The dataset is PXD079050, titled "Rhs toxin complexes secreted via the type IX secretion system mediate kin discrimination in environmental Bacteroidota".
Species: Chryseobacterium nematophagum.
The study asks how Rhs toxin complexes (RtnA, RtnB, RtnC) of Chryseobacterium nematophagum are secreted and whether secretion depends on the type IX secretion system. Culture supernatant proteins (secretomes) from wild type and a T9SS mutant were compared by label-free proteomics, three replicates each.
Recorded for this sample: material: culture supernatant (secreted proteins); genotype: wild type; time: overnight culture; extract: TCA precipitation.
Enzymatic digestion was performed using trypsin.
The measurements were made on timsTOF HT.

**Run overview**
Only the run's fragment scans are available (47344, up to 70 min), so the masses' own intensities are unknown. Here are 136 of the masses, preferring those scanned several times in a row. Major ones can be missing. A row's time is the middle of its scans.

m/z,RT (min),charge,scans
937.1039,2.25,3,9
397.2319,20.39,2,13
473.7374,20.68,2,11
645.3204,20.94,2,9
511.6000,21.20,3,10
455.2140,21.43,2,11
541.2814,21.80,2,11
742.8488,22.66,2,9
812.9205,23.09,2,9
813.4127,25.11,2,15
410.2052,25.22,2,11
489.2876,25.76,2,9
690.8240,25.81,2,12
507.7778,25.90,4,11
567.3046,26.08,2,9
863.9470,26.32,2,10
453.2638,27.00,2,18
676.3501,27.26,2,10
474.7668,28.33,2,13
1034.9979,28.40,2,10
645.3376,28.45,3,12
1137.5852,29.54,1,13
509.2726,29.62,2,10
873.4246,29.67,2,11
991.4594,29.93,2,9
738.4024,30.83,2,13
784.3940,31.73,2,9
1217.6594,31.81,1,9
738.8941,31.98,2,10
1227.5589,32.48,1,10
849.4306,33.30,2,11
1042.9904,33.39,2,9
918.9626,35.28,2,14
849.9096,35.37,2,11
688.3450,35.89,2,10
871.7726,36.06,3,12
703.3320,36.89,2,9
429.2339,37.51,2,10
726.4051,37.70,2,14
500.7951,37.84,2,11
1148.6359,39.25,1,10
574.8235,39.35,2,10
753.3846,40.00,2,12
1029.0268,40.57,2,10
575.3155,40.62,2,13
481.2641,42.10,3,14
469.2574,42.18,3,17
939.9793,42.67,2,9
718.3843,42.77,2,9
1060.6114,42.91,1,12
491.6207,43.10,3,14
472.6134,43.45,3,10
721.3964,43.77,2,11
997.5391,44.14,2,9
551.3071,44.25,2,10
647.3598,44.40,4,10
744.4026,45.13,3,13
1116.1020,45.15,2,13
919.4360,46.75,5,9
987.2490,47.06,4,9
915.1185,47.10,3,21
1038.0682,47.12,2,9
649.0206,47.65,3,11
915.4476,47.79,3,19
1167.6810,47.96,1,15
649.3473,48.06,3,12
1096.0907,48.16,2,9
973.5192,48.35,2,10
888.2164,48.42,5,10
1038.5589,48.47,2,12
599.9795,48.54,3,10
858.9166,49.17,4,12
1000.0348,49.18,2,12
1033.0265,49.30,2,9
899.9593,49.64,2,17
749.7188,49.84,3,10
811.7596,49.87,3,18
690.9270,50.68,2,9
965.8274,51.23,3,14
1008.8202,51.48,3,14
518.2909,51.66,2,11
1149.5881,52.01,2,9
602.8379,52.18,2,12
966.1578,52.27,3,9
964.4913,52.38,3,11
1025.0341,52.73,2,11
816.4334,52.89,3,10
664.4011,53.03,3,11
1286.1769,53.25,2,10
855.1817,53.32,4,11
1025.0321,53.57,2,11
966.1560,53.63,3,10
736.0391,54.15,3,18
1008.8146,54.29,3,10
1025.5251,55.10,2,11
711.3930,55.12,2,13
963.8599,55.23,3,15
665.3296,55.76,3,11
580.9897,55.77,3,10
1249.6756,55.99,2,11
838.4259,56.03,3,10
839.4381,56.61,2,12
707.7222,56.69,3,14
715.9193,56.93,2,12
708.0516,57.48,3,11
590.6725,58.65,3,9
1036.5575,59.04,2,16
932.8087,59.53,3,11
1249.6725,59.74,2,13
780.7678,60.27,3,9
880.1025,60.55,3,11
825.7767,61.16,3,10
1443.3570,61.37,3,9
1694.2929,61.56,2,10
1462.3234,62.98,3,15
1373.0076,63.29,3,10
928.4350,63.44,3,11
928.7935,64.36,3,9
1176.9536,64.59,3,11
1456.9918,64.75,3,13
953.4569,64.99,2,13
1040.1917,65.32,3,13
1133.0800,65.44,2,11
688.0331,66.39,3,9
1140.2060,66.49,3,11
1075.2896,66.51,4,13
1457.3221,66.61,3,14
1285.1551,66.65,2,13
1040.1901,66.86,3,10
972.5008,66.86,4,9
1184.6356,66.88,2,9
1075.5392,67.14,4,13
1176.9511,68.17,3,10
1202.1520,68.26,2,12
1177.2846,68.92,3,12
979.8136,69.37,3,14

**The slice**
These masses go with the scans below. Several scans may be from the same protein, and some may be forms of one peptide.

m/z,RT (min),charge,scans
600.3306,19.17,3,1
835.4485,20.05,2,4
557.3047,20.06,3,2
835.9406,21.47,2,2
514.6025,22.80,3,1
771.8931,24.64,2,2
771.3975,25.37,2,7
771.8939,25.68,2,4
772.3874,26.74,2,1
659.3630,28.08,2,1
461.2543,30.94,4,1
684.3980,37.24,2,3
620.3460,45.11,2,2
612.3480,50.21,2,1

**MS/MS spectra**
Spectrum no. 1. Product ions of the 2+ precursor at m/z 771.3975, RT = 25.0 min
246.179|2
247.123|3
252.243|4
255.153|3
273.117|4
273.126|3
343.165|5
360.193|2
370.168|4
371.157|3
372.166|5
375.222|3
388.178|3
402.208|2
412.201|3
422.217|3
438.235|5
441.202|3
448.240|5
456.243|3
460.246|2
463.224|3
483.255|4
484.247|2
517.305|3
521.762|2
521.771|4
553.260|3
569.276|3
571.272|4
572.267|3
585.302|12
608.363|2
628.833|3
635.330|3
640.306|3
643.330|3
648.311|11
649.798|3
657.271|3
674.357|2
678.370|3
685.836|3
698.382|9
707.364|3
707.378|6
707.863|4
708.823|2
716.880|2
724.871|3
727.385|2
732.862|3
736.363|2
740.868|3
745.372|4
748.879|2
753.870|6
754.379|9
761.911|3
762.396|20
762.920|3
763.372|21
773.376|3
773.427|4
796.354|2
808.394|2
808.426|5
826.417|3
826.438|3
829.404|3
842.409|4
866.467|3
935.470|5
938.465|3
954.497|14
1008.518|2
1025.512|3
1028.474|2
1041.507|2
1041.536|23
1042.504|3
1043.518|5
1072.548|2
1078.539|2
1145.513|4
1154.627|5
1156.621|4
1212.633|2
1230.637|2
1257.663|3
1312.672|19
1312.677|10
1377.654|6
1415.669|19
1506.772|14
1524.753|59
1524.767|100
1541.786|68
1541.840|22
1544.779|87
Assigned peaks: {"y2 +VK": 246.179, "y4 +SD": 448.240, "y5 +H": 585.302, "y6 +L": 698.382, "y7 +Q": 826.438, "y8 +Q": 954.497, "y9 +S": 1041.536, "y10 +I": 1154.627, "y12 +GT": 1312.677, "y13(2+) +T": 707.364, "b4": 388.178, "y7-H2O": 808.426, "b4-H2O": 370.168, "b4-NH3": 371.157, "b5-H2O": 483.255, "b5-NH3": 484.247, "b6-NH3": 571.272, "b8-H2O": 826.417, "b12-NH3(2+)": 640.306, "b13-H2O": 1377.654, "precursor-H2O(2+)": 762.396, "precursor": 1541.786, "y13(2+)+i": 707.863}
First choice: QTGTISQQLHSDVK (prob. 99%)

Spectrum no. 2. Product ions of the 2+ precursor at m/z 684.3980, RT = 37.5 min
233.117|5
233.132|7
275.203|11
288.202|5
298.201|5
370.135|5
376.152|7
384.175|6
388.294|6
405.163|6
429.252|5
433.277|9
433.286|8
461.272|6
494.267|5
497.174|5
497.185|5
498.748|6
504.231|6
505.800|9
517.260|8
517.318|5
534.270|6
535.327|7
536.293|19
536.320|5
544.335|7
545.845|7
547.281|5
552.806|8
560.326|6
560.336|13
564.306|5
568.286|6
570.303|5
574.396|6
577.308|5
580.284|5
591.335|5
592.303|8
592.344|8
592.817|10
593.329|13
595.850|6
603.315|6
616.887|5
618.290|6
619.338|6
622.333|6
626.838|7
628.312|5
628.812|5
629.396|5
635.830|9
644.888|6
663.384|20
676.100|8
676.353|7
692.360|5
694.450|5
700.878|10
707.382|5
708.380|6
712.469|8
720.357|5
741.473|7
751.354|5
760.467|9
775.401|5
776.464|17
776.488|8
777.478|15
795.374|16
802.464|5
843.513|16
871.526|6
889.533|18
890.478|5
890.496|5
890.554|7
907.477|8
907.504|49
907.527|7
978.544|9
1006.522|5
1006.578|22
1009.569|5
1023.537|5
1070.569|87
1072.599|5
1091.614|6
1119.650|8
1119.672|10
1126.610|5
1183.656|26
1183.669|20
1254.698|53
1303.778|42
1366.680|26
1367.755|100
Assigned peaks: {"y2 +KK": 275.203, "y3 +I": 388.294, "y4 +M[Oxidation]": 535.327, "y5 +Q": 663.384, "y6 +I": 776.464, "y7 +M": 907.504, "y8 +Y": 1070.569, "y9 +I": 1183.656, "y9(2+)": 592.344, "y10 +A": 1254.698, "b4": 461.272, "y4-H2O": 517.318, "y6-CH4SO": 712.469, "y7-CH4SO": 843.513, "y7-NH3": 890.478, "y8-CH4SO": 1006.578, "y9-CH4SO": 1119.650, "y9-CH4SO(2+)": 560.336, "y10-NH3(2+)": 619.338, "a4": 433.277}
First choice: IAIYMIQM[Oxidation]IKK (prob. 99%)

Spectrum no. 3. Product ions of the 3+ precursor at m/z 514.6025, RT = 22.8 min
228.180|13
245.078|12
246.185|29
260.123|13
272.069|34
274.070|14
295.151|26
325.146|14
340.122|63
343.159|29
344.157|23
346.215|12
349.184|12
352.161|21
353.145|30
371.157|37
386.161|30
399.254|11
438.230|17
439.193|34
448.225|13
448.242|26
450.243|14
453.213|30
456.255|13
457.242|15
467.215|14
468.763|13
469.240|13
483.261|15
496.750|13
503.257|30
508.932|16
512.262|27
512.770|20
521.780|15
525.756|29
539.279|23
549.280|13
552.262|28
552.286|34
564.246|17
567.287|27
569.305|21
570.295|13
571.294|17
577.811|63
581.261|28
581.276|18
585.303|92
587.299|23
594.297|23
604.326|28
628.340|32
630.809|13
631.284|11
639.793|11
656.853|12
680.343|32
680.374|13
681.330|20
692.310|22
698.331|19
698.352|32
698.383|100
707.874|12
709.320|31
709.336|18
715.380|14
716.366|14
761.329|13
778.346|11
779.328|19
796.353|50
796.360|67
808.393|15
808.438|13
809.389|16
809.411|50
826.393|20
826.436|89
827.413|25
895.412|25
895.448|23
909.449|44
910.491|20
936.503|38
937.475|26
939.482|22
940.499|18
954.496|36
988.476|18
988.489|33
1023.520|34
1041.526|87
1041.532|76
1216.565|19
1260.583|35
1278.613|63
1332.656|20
The same neutral mass as scan 1, at another charge, but 2 min earlier. Recurring here: that scan's y2, y4, y5, y6, y7, y8 and y9.
Assigned peaks: {"y2 +VK": 246.185, "y4 +SD": 448.242, "y5 +H": 585.303, "y6 +L": 698.383, "y7 +Q": 826.436, "y8 +Q": 954.496, "y9 +S": 1041.532, "y10(2+) +I": 577.811, "y11(2+) +T": 628.340, "y12(2+) +G": 656.853, "b7": 716.366, "b13(2+)": 698.352, "y5-H2O": 567.287, "y6-H2O": 680.374, "y7-H2O": 808.438, "y7-NH3": 809.411, "y8-H2O": 936.503, "y8-NH3": 937.475, "y8-NH3(2+)": 469.240, "y9-H2O": 1023.520, "y9-H2O(2+)": 512.262, "y10-NH3(2+)": 569.305, "b4-NH3": 371.157, "b5-H2O": 483.261, "b6-H2O": 570.295, "b8-H2O": 826.393, "b9-H2O": 939.482, "b10-NH3(2+)": 539.279, "b12-H2O": 1278.613, "precursor-NH3(3+)": 508.932, "internal SQQ": 344.157, "internal HSDV": 439.193, "internal LHSD": 453.213, "internal ISQQ": 457.242}
First choice: QTGTISQQLHSDVK (prob. 99%)

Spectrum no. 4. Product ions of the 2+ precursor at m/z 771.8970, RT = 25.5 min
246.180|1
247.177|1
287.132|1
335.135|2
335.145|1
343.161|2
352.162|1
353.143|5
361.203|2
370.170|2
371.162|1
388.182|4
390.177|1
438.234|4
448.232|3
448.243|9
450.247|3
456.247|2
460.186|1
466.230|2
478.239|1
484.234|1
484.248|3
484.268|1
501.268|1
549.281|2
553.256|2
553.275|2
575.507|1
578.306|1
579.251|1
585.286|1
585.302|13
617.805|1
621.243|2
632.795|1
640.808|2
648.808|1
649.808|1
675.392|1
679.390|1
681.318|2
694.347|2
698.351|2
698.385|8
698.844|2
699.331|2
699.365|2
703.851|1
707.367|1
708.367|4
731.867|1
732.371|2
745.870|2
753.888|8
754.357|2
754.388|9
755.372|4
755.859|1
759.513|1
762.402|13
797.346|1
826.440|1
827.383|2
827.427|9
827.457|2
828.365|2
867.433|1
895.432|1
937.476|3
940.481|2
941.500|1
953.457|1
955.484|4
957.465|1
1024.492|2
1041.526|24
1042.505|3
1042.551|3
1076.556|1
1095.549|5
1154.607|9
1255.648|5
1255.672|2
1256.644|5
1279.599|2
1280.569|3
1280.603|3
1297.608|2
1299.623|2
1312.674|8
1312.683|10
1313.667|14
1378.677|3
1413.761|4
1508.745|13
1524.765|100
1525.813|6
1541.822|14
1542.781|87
Relative to scan 3, this peptide measures about 0.99 Da heavier. Recurring here: that scan's y2, y4, y5 and y6. Moved by the same mass, divided by the ion's charge: scan 3's b13(2+) to 698.844, y7 to 827.427, y8 to 955.484, y9 to 1042.505, y10(2+) to 578.306.
Assigned peaks: {"y2 +VK": 246.180, "y3 +D": 361.203, "y4 +S": 448.243, "y5 +H": 585.302, "y6 +L": 698.385, "y7 +Q[Deamidated]": 827.427, "y8 +Q": 955.484, "y8(2+)": 478.239, "y9 +S": 1042.505, "y10(2+) +I": 578.306, "y11 +T": 1256.644, "y12 +G": 1313.667, "b3 +QTG": 287.132, "b4 +T": 388.182, "b5 +I": 501.268, "b10": 1095.549, "b12 +SD": 1297.608, "b13(2+) +V": 698.844, "y8-H2O": 937.476, "y9-H2O": 1024.492, "b4-H2O": 370.170, "b4-NH3": 371.162, "b5-NH3": 484.234, "b7-H2O": 698.351, "b7-NH3": 699.331, "b8-H2O": 827.383, "b8-NH3": 828.365, "b9-H2O": 940.481, "b12-H2O": 1279.599, "b12-NH3": 1280.569, "b13-H2O": 1378.677, "precursor": 1542.781}
First choice: QTGTISQQ[Deamidated]LHSDVK (prob. 95%)

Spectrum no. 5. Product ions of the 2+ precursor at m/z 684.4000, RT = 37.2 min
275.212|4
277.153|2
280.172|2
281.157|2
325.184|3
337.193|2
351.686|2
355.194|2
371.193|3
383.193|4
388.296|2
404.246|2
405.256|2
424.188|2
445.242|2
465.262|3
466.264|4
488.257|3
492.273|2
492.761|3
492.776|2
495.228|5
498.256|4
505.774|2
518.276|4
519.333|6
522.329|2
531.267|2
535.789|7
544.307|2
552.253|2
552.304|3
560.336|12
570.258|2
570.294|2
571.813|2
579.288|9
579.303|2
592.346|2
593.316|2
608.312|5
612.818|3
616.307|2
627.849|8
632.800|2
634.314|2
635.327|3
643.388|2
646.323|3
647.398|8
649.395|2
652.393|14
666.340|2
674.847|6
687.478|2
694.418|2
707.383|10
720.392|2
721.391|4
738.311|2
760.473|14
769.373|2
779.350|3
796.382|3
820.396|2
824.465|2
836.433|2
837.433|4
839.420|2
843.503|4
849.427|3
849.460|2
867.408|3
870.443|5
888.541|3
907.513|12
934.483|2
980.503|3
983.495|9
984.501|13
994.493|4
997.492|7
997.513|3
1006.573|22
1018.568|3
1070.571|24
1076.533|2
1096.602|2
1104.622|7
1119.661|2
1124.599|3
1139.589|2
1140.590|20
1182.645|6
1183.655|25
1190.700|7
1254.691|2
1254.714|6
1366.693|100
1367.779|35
The same precursor as scan 2 and at about the same time. A modification may sit on another residue here, which would move the fragments between the two sites. Shared peaks include that scan's y3, y7, y8, y9 and y10.
Assigned peaks: {"y2 +KK": 275.212, "y3 +I": 388.296, "y4 +M": 519.333, "y5 +Q": 647.398, "y6 +I": 760.473, "y7 +M[Oxidation]": 907.513, "y8 +Y": 1070.571, "y8(2+)": 535.789, "y9 +I": 1183.655, "y10 +A": 1254.691, "y10(2+)": 627.849, "b5": 608.312, "b6 +I": 721.391, "b7 +Q": 849.460, "b8 +M": 980.503, "y8-CH4SO": 1006.573, "y9-CH4SO": 1119.661, "y10-CH4SO": 1190.700, "b9-NH3": 1076.533, "precursor-CH4SO(2+)": 652.393, "precursor": 1367.779, "internal IYM[Oxidation]": 424.188, "internal AIYM[Oxidation]": 495.228, "internal YM[Oxidation]IQ": 552.253}
First choice: IAIYM[Oxidation]IQMIKK (prob. 99%)

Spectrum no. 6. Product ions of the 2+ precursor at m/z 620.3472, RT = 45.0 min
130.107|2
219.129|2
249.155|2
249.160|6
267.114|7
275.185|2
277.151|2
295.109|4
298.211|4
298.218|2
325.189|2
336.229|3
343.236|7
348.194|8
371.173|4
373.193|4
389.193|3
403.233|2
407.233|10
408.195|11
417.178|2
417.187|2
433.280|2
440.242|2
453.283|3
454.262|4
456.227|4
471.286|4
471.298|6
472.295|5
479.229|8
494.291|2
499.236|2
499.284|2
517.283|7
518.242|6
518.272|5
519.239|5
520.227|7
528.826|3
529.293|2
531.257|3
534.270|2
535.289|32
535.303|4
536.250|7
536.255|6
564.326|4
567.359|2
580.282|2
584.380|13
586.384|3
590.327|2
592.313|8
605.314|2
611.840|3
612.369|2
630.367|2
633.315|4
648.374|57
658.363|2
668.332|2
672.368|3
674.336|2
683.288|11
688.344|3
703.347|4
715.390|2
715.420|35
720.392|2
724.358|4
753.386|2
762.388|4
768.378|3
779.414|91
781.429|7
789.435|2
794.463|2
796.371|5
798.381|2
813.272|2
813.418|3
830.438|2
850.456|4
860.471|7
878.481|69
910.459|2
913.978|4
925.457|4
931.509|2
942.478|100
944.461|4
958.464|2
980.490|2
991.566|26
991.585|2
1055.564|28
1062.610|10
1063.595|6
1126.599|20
Against scan 2, the neutral mass is about 128.10 Da lighter. Shifted by that mass: scan 2's y4 to 407.233 (y3 here), y5 to 535.289 (y4 here), y6 to 648.374 (y5 here), y7 to 779.414 (y6 here), y8 to 942.478 (y7 here).
Assigned peaks: {"y3 +M[Oxidation]IK": 407.233, "y4 +Q": 535.289, "y5 +I": 648.374, "y6 +M": 779.414, "y7 +Y": 942.478, "y8 +I": 1055.564, "y9 +A": 1126.599, "b3 +IAI": 298.211, "b5 +YM": 592.313, "b8 +IQM[Oxidation]": 980.490, "y3-CH4SO": 343.236, "y4-H2O": 517.283, "y5-CH4SO": 584.380, "y6-CH4SO": 715.420, "y6-NH3": 762.388, "y7-CH4SO": 878.481, "y7-NH3": 925.457, "y8-CH4SO": 991.566, "precursor-NH3(2+)": 611.840, "internal YM-CO": 267.114, "internal YM": 295.109, "internal MIQ": 373.193, "internal IYM": 408.195, "internal AIYM": 479.229, "internal MIQM[Oxidation]": 520.227, "internal YMIQ": 536.255}
First choice: IAIYMIQM[Oxidation]IK (prob. 99%)

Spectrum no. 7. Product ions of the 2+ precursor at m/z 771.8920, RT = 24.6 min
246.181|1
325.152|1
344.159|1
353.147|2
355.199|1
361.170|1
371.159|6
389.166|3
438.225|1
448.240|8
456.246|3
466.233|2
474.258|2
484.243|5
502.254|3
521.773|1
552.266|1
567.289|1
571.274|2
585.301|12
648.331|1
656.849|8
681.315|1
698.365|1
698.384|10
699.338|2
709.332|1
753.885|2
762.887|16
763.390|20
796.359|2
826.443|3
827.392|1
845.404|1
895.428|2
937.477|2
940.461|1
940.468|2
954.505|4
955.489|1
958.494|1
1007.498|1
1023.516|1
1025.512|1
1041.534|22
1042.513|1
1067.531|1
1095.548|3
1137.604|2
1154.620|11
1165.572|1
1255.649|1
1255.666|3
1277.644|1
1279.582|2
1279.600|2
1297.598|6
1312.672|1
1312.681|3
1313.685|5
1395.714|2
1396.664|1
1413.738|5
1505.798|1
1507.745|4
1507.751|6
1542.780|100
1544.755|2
Same precursor as scan 4. A modification may sit on another residue here, which would move the fragments between the two sites. Recurring here: that scan's b10, b12, y2, y4, y5 and y6.
Assigned peaks: {"y2 +VK": 246.181, "y4 +SD": 448.240, "y5 +H": 585.301, "y6 +L": 698.384, "y7 +Q": 826.443, "y8 +Q": 954.505, "y9 +S": 1041.534, "y10 +I": 1154.620, "y11 +T": 1255.666, "y12 +G": 1312.681, "y12(2+)": 656.849, "y13 +T": 1413.738, "b4": 389.166, "b5 +I": 502.254, "b8 +SQQ": 845.404, "b9 +L": 958.494, "b10 +H": 1095.548, "b12 +SD": 1297.598, "b13 +V": 1396.664, "y5-H2O": 567.289, "y8-NH3": 937.477, "y9-H2O": 1023.516, "y10-NH3": 1137.604, "y12-NH3(2+)": 648.331, "y13-H2O": 1395.714, "y13-H2O(2+)": 698.365, "b4-H2O": 371.159, "b5-H2O": 484.243, "b6-H2O": 571.274, "b7-H2O": 699.338, "b8-H2O": 827.392, "b9-H2O": 940.468, "b12-H2O": 1279.600, "a4": 361.170, "a5": 474.258, "precursor-H2O(2+)": 762.887, "precursor-NH3(2+)": 763.390, "precursor": 1542.780, "internal SQQ": 344.159}
First choice: Q[Deamidated]TGTISQQLHSDVK (prob. 99%)

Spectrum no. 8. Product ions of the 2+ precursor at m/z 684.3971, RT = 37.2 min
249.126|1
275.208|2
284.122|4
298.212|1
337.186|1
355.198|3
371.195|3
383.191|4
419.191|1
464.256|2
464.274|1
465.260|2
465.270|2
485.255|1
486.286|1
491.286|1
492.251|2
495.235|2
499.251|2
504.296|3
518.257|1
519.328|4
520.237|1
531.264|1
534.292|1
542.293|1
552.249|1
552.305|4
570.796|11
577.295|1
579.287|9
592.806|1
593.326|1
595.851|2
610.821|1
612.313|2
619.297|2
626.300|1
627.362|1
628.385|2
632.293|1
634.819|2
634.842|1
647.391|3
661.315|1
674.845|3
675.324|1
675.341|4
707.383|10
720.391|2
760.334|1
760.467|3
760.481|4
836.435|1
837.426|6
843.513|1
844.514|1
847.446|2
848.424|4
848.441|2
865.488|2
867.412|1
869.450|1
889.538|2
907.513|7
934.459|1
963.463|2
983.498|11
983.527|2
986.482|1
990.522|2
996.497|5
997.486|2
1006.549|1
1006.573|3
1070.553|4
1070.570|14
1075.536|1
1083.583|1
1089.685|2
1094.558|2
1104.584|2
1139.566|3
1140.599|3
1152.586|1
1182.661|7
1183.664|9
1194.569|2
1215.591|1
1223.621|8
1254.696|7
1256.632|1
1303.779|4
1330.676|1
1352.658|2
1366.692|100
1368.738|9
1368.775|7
The same precursor as scan 2 and at about the same time. A modification may sit on another residue here, which would move the fragments between the two sites. The peaks in common include scan 2's y2, y7, y8, y9 and y10.
Assigned peaks: {"y2 +KK": 275.208, "y4 +MI": 519.328, "y5 +Q": 647.391, "y6 +I": 760.481, "y7 +M[Oxidation]": 907.513, "y8 +Y": 1070.570, "y9 +I": 1183.664, "y10 +A": 1254.696, "b3 +IAI": 298.212, "y7-CH4SO": 843.513, "y8-CH4SO": 1006.573, "b8-NH3": 963.463, "y7-CH4SO+i": 844.514}
First choice: IAIYM[Oxidation]IQMIKK (prob. 90%)

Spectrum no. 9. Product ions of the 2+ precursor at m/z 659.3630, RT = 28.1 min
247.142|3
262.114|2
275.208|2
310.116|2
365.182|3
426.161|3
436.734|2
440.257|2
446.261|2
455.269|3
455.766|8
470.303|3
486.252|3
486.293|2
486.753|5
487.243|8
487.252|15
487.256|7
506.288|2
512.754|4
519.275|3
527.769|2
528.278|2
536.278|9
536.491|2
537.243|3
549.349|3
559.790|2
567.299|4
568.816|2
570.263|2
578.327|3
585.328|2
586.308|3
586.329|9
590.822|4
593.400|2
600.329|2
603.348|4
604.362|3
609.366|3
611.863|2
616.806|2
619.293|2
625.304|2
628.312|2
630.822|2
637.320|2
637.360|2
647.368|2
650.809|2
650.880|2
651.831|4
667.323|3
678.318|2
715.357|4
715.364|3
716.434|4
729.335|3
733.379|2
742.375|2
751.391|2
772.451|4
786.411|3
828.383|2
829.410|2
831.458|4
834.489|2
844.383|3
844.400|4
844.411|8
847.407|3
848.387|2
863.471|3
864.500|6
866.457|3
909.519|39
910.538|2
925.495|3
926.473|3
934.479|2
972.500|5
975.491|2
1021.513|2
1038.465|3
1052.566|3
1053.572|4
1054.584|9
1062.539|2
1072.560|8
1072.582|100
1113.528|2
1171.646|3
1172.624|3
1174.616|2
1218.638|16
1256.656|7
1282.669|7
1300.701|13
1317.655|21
Assigned peaks: {"y4": 487.252, "y6 +LD": 715.364, "y7 +E": 844.400, "y8 +K": 972.500, "y8(2+)": 486.753, "y9(2+) +V": 536.278, "y10 +F": 1218.638, "b2 +VF": 247.142, "b5 +VKE": 603.348, "b6 +L": 716.434, "b7 +D": 831.458, "b10(2+) +PNE": 586.308, "y9-H2O": 1053.572, "y9-NH3(2+)": 527.769, "b5-H2O": 585.328, "b5-NH3": 586.329}
First choice: VFVKELDPNEK (prob. 99%)

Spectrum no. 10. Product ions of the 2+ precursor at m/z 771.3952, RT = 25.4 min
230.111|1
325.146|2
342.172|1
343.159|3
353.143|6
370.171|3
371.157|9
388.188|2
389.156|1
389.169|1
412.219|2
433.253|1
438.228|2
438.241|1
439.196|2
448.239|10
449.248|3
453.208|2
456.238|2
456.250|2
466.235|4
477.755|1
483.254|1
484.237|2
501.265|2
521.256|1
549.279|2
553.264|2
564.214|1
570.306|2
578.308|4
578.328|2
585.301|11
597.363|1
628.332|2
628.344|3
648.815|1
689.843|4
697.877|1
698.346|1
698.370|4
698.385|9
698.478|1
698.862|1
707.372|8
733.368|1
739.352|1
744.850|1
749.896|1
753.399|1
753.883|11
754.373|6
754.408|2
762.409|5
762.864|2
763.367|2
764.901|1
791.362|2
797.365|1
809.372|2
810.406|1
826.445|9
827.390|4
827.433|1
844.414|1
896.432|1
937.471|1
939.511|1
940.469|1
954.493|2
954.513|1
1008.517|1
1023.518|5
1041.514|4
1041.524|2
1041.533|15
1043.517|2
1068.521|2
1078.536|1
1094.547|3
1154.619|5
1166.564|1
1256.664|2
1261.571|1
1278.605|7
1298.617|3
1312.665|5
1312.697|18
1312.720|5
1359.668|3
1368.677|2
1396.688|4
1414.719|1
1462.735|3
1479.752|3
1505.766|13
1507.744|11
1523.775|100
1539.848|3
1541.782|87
Same precursor as scan 1 and at about the same time. Recurring here: that scan's y5, y6, y7, y8, y9, y10, y12 and y13(2+).
Assigned peaks: {"y4": 448.239, "y5 +H": 585.301, "y6 +L": 698.385, "y7 +Q": 826.445, "y8 +Q": 954.493, "y8(2+)": 477.755, "y9 +S": 1041.533, "y10 +I": 1154.619, "y11(2+) +T": 628.332, "y12 +G": 1312.697, "y13(2+) +T": 707.372, "b2 +QT": 230.111, "b4 +GT": 388.188, "b5 +I": 501.265, "b8 +SQQ": 844.414, "b10 +LH": 1094.547, "b12(2+) +SD": 648.815, "b13(2+) +V": 698.346, "y8-NH3": 937.471, "y9-H2O": 1023.518, "y13-NH3": 1396.688, "y13-H2O(2+)": 698.370, "y13-NH3(2+)": 698.862, "b4-H2O": 370.171, "b4-NH3": 371.157, "b5-H2O": 483.254, "b5-NH3": 484.237, "b8-NH3": 827.390, "b9-NH3": 940.469, "b12-H2O": 1278.605, "b13-NH3(2+)": 689.843, "precursor-H2O(2+)": 762.409, "internal HSDV": 439.196, "internal LHSD": 453.208}
First choice: QTGTISQQLHSDVK (prob. 99%)

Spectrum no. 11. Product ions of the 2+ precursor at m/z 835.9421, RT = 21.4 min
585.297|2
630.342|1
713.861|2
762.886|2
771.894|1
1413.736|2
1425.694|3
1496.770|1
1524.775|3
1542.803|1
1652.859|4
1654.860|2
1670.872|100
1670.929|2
Compared with scan 4, this peptide measures about 128.09 Da heavier. Recurring here: that scan's y5. Shifted by that mass, divided by the ion's charge: that scan's b12 to 1425.694 (b13 here), b13(2+) to 762.886 (b14(2+) here).
Assigned peaks: {"y5": 585.297, "y13": 1413.736, "y14 +Q[Deamidated]": 1542.803, "y14(2+)": 771.894, "b6": 630.342, "b13": 1425.694, "b14 +V": 1524.775, "b14(2+)": 762.886, "a14": 1496.770, "precursor": 1670.872}
First choice: KQ[Deamidated]TGTISQQLHSDVK (prob. 90%)

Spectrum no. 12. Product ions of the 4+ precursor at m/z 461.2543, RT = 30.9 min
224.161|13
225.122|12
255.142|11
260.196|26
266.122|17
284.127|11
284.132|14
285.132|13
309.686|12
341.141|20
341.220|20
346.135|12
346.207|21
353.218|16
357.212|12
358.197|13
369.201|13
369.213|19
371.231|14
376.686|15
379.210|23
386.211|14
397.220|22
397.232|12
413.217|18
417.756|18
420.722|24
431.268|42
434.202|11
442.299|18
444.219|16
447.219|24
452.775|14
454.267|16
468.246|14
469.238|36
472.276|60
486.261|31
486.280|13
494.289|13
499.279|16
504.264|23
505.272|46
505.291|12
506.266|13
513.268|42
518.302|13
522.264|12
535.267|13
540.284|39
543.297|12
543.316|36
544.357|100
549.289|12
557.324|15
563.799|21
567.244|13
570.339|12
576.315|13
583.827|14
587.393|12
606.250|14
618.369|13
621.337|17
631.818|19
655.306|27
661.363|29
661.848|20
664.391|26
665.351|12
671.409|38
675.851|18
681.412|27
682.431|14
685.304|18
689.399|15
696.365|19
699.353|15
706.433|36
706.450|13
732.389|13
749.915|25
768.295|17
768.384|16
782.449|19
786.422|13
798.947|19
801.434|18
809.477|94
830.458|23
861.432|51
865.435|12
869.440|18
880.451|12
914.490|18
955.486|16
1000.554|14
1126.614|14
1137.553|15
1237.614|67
Assigned peaks: {"y2 +IK": 260.196, "y4 +PD": 472.276, "y5 +A": 543.316, "y6 +K": 671.409, "y8 +NE": 914.490, "y10(2+) +DP": 563.799, "b3 +VFV": 346.207, "y3-H2O": 357.212, "y3-NH3": 358.197, "y4-H2O": 454.267, "y7-H2O": 782.449, "y12-H2O(2+)": 675.851, "b9-NH3(2+)": 513.268}
First choice: VFVKELDPNEKAPDIK (prob. 90%)

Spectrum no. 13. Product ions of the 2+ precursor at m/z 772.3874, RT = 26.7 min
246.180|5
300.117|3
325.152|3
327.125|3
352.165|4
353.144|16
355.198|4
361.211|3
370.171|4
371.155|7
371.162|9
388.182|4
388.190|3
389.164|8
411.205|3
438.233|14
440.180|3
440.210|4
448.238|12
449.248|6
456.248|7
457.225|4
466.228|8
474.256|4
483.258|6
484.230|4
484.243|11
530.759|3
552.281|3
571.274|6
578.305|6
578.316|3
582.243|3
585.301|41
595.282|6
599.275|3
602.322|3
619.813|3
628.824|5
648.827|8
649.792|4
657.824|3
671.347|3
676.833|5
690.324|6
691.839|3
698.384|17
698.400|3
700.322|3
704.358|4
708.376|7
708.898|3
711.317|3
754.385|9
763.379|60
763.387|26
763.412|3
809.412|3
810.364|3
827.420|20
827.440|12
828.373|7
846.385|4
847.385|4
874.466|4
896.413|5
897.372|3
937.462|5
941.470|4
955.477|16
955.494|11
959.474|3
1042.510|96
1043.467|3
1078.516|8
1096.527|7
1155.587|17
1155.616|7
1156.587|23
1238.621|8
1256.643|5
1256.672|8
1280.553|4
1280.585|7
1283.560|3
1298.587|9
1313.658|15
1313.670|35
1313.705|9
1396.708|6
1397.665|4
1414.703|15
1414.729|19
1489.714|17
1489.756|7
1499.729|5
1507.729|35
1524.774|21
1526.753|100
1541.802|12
Against scan 4, the neutral mass is about 0.98 Da heavier. The peaks in common include scan 4's y5, y6, y7, y8, y9, y10(2+), y11 and y12. Moved by the same mass: scan 4's b4 to 389.164, b10 to 1096.527, b12 to 1298.587.
Assigned peaks: {"y2 +VK": 246.180, "y3 +D": 361.211, "y4 +S": 448.238, "y5 +H": 585.301, "y6 +L": 698.384, "y7 +Q[Deamidated]": 827.420, "y8 +Q": 955.477, "y9 +S": 1042.510, "y10 +I": 1155.587, "y10(2+)": 578.305, "y11 +T": 1256.643, "y11(2+)": 628.824, "y12 +G": 1313.670, "y13 +T": 1414.729, "b4": 389.164, "b8": 846.385, "b9 +L": 959.474, "b10 +H": 1096.527, "b12 +SD": 1298.587, "b12(2+)": 649.792, "b13 +V": 1397.665, "y7-H2O": 809.412, "y8-H2O": 937.462, "y11-H2O": 1238.621, "y11-H2O(2+)": 619.813, "y12-NH3(2+)": 648.827, "y13-H2O": 1396.708, "b4-H2O": 371.155, "b5-H2O": 484.243, "b6-H2O": 571.274, "b7-NH3": 700.322, "b8-H2O": 828.373, "b9-H2O": 941.470, "b10-H2O": 1078.516, "b12-H2O": 1280.585, "b13-H2O(2+)": 690.324, "precursor-H2O(2+)": 763.379, "y10+i": 1156.587}
First choice: Q[Deamidated]TGTISQQ[Deamidated]LHSDVK (prob. 90%); alternatively Q[Deamidated]TGTISQ[Deamidated]QLHSDVK (prob. 10%)

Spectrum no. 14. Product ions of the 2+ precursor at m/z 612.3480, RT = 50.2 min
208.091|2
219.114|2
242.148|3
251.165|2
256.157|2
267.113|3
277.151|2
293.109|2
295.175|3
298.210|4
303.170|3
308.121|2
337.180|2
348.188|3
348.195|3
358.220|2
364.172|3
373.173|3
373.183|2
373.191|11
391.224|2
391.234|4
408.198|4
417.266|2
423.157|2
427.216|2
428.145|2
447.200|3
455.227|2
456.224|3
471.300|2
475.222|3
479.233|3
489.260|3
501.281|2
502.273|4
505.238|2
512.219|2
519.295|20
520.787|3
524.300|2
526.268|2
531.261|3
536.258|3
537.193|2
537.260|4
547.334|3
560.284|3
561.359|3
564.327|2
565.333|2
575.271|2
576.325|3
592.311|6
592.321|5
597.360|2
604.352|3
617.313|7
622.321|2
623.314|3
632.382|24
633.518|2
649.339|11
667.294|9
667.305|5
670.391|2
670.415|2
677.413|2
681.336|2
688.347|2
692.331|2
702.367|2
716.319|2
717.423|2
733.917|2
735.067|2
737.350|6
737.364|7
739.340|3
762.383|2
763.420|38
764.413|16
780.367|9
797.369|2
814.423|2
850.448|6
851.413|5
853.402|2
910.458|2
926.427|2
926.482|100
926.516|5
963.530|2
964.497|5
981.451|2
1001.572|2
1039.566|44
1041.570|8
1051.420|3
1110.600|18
Compared with scan 6, this peptide measures about 16.00 Da lighter. Shared peaks include that scan's b3 and b5. Moved by the same mass: scan 6's b8 to 964.497, y3 to 391.234, y4 to 519.295, y5 to 632.382, y6 to 763.420.
Assigned peaks: {"y3 +MIK": 391.234, "y4 +Q": 519.295, "y5 +I": 632.382, "y6 +M": 763.420, "y7 +Y": 926.482, "y8 +I": 1039.566, "y9 +A": 1110.600, "b3 +IAI": 298.210, "b5 +YM": 592.321, "b8 +IQM": 964.497, "y4-H2O": 501.281, "y4-NH3": 502.273, "y7-NH3(2+)": 455.227, "internal IQ": 242.148, "internal AIY": 348.188, "internal MIQ": 373.191, "internal AIYM": 479.233}
First choice: IAIYMIQMIK (prob. 99%)

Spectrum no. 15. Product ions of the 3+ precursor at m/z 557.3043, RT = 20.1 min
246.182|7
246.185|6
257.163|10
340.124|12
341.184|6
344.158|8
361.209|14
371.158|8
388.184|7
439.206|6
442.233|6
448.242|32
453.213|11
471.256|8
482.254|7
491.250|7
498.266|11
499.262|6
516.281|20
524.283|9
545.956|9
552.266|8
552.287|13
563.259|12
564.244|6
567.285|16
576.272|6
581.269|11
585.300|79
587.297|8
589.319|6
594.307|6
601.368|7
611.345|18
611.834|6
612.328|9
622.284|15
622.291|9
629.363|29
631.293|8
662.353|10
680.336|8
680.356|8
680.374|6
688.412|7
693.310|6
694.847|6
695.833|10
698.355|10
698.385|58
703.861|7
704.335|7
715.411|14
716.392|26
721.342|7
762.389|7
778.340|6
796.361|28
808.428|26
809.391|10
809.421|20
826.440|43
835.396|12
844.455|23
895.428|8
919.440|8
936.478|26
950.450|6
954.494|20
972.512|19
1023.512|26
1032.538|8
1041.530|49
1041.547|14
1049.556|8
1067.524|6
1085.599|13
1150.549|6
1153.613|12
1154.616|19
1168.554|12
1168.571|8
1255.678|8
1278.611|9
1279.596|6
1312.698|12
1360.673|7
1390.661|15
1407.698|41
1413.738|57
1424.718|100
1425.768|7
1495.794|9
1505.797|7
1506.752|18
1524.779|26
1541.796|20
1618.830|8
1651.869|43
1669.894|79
Against scan 11, this peptide measures about 0.98 Da lighter. Recurring here: that scan's y5 and y13. Shifted by that mass, divided by the ion's charge: that scan's b6 to 629.363, b13 to 1424.718, b14(2+) to 762.389, y14 to 1541.796.
Assigned peaks: {"y2 +VK": 246.182, "y3 +D": 361.209, "y4 +S": 448.242, "y5 +H": 585.300, "y6 +L": 698.385, "y7 +Q": 826.440, "y8 +Q": 954.494, "y9 +S": 1041.530, "y10 +I": 1154.616, "y11 +T": 1255.678, "y12 +G": 1312.698, "y13 +T": 1413.738, "y14 +Q": 1541.796, "b2 +KQ": 257.163, "b5 +TGT": 516.281, "b6 +I": 629.363, "b7 +S": 716.392, "b8 +Q": 844.455, "b9 +Q": 972.512, "b10 +L": 1085.599, "b11(2+) +H": 611.834, "b13 +SD": 1424.718, "b14(2+) +V": 762.389, "y5-H2O": 567.285, "y6-H2O": 680.374, "y7-H2O": 808.428, "y7-NH3": 809.421, "y9-H2O": 1023.512, "y14-NH3": 1524.779, "b3-NH3": 341.184, "b5-H2O": 498.266, "b6-H2O": 611.345, "b13-NH3": 1407.698, "b13-H2O(2+)": 703.861, "b14-NH3": 1506.752, "a6": 601.368, "precursor": 1669.894, "internal HSD": 340.124, "internal SQQ": 344.158, "internal QTGT": 388.184, "internal LHSD": 453.213}
First choice: KQTGTISQQLHSDVK (prob. 99%)

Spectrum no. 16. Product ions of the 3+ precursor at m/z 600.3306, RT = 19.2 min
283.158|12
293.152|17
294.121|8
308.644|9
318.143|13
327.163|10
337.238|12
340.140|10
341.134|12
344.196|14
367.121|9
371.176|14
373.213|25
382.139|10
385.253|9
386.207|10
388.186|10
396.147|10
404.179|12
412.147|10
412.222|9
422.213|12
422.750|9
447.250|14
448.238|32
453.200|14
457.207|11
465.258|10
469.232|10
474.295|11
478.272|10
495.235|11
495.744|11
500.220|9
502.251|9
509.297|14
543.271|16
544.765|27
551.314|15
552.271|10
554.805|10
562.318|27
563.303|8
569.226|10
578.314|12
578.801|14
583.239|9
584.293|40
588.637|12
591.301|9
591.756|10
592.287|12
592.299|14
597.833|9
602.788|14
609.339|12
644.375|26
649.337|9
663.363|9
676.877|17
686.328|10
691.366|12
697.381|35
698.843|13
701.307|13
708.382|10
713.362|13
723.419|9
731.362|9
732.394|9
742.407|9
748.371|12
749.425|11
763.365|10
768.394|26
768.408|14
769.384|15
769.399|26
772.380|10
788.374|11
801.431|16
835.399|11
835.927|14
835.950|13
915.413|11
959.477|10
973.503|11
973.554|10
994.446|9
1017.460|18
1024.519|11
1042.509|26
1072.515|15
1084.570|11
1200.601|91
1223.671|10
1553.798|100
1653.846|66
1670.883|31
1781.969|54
Assigned peaks: {"y4": 448.238, "y5(2+) +H": 293.152, "y9": 1042.509, "y10(2+) +I": 578.314, "y15": 1670.883, "y15(2+)": 835.950, "b3 +KKQ": 385.253, "b6 +TGT": 644.375, "b8(2+) +IS": 422.750, "b14": 1553.798, "y8-H2O(2+)": 469.232, "y9-H2O": 1024.519, "y13-H2O(2+)": 698.843, "y14-NH3(2+)": 763.365, "y15-NH3": 1653.846, "b9-NH3(2+)": 478.272, "b10-NH3": 1084.570, "b14-H2O(2+)": 768.394, "internal TGTI": 373.213, "internal QTGT": 388.186}
First choice: KKQTGTISQQ[Deamidated]LHSDVK (prob. 50%); alternatively KKQTGTISQ[Deamidated]QLHSDVK (prob. 45%)

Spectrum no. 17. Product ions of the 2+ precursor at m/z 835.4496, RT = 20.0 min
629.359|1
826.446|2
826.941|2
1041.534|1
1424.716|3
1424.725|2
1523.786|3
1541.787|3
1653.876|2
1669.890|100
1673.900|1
Same neutral mass as scan 15, at another charge and at about the same time. Shared peaks include scan 15's b6, b13, y7, y9 and y14.
Assigned peaks: {"y7": 826.446, "y9 +SQ": 1041.534, "y14": 1541.787, "b6": 629.359, "b13": 1424.716, "b14 +V": 1523.786, "precursor-NH3(2+)": 826.941, "precursor": 1669.890}
First choice: KQTGTISQQLHSDVK (prob. 90%)

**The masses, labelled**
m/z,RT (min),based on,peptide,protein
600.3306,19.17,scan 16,KKQTGTISQQ[Deamidated]LHSDVK (site uncertain),Lipoprotein (A0A3M7L8L6)
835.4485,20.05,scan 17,KQTGTISQQLHSDVK,Lipoprotein (A0A3M7L8L6)
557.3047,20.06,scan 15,KQTGTISQQLHSDVK,Lipoprotein (A0A3M7L8L6)
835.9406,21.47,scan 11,KQ[Deamidated]TGTISQQLHSDVK,Lipoprotein (A0A3M7L8L6)
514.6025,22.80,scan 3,QTGTISQQLHSDVK,Lipoprotein (A0A3M7L8L6)
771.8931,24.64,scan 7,Q[Deamidated]TGTISQQLHSDVK,Lipoprotein (A0A3M7L8L6)
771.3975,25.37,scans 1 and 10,QTGTISQQLHSDVK,Lipoprotein (A0A3M7L8L6)
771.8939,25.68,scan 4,QTGTISQQ[Deamidated]LHSDVK,Lipoprotein (A0A3M7L8L6)
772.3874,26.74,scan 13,Q[Deamidated]TGTISQQ[Deamidated]LHSDVK (site uncertain),Lipoprotein (A0A3M7L8L6)
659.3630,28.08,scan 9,VFVKELDPNEK,Lipoprotein (A0A3M7L8L6)
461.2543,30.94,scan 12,VFVKELDPNEKAPDIK,Lipoprotein (A0A3M7L8L6)
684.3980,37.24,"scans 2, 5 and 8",IAIYM[Oxidation]IQMIKK,Lipoprotein (A0A3M7L8L6)
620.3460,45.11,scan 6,IAIYMIQM[Oxidation]IK,Lipoprotein (A0A3M7L8L6)
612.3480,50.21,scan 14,IAIYMIQMIK,Lipoprotein (A0A3M7L8L6)

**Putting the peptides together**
- Scans 1, 2, 3, 4, 5, 6, 7, 8, 9, 10, 11, 12, 13, 14, 15, 16 and 17: 7 peptides of Lipoprotein (D1632_13195, A0A3M7L8L6). These scans cover residues 253-263 and 306-337 of its 344 residues.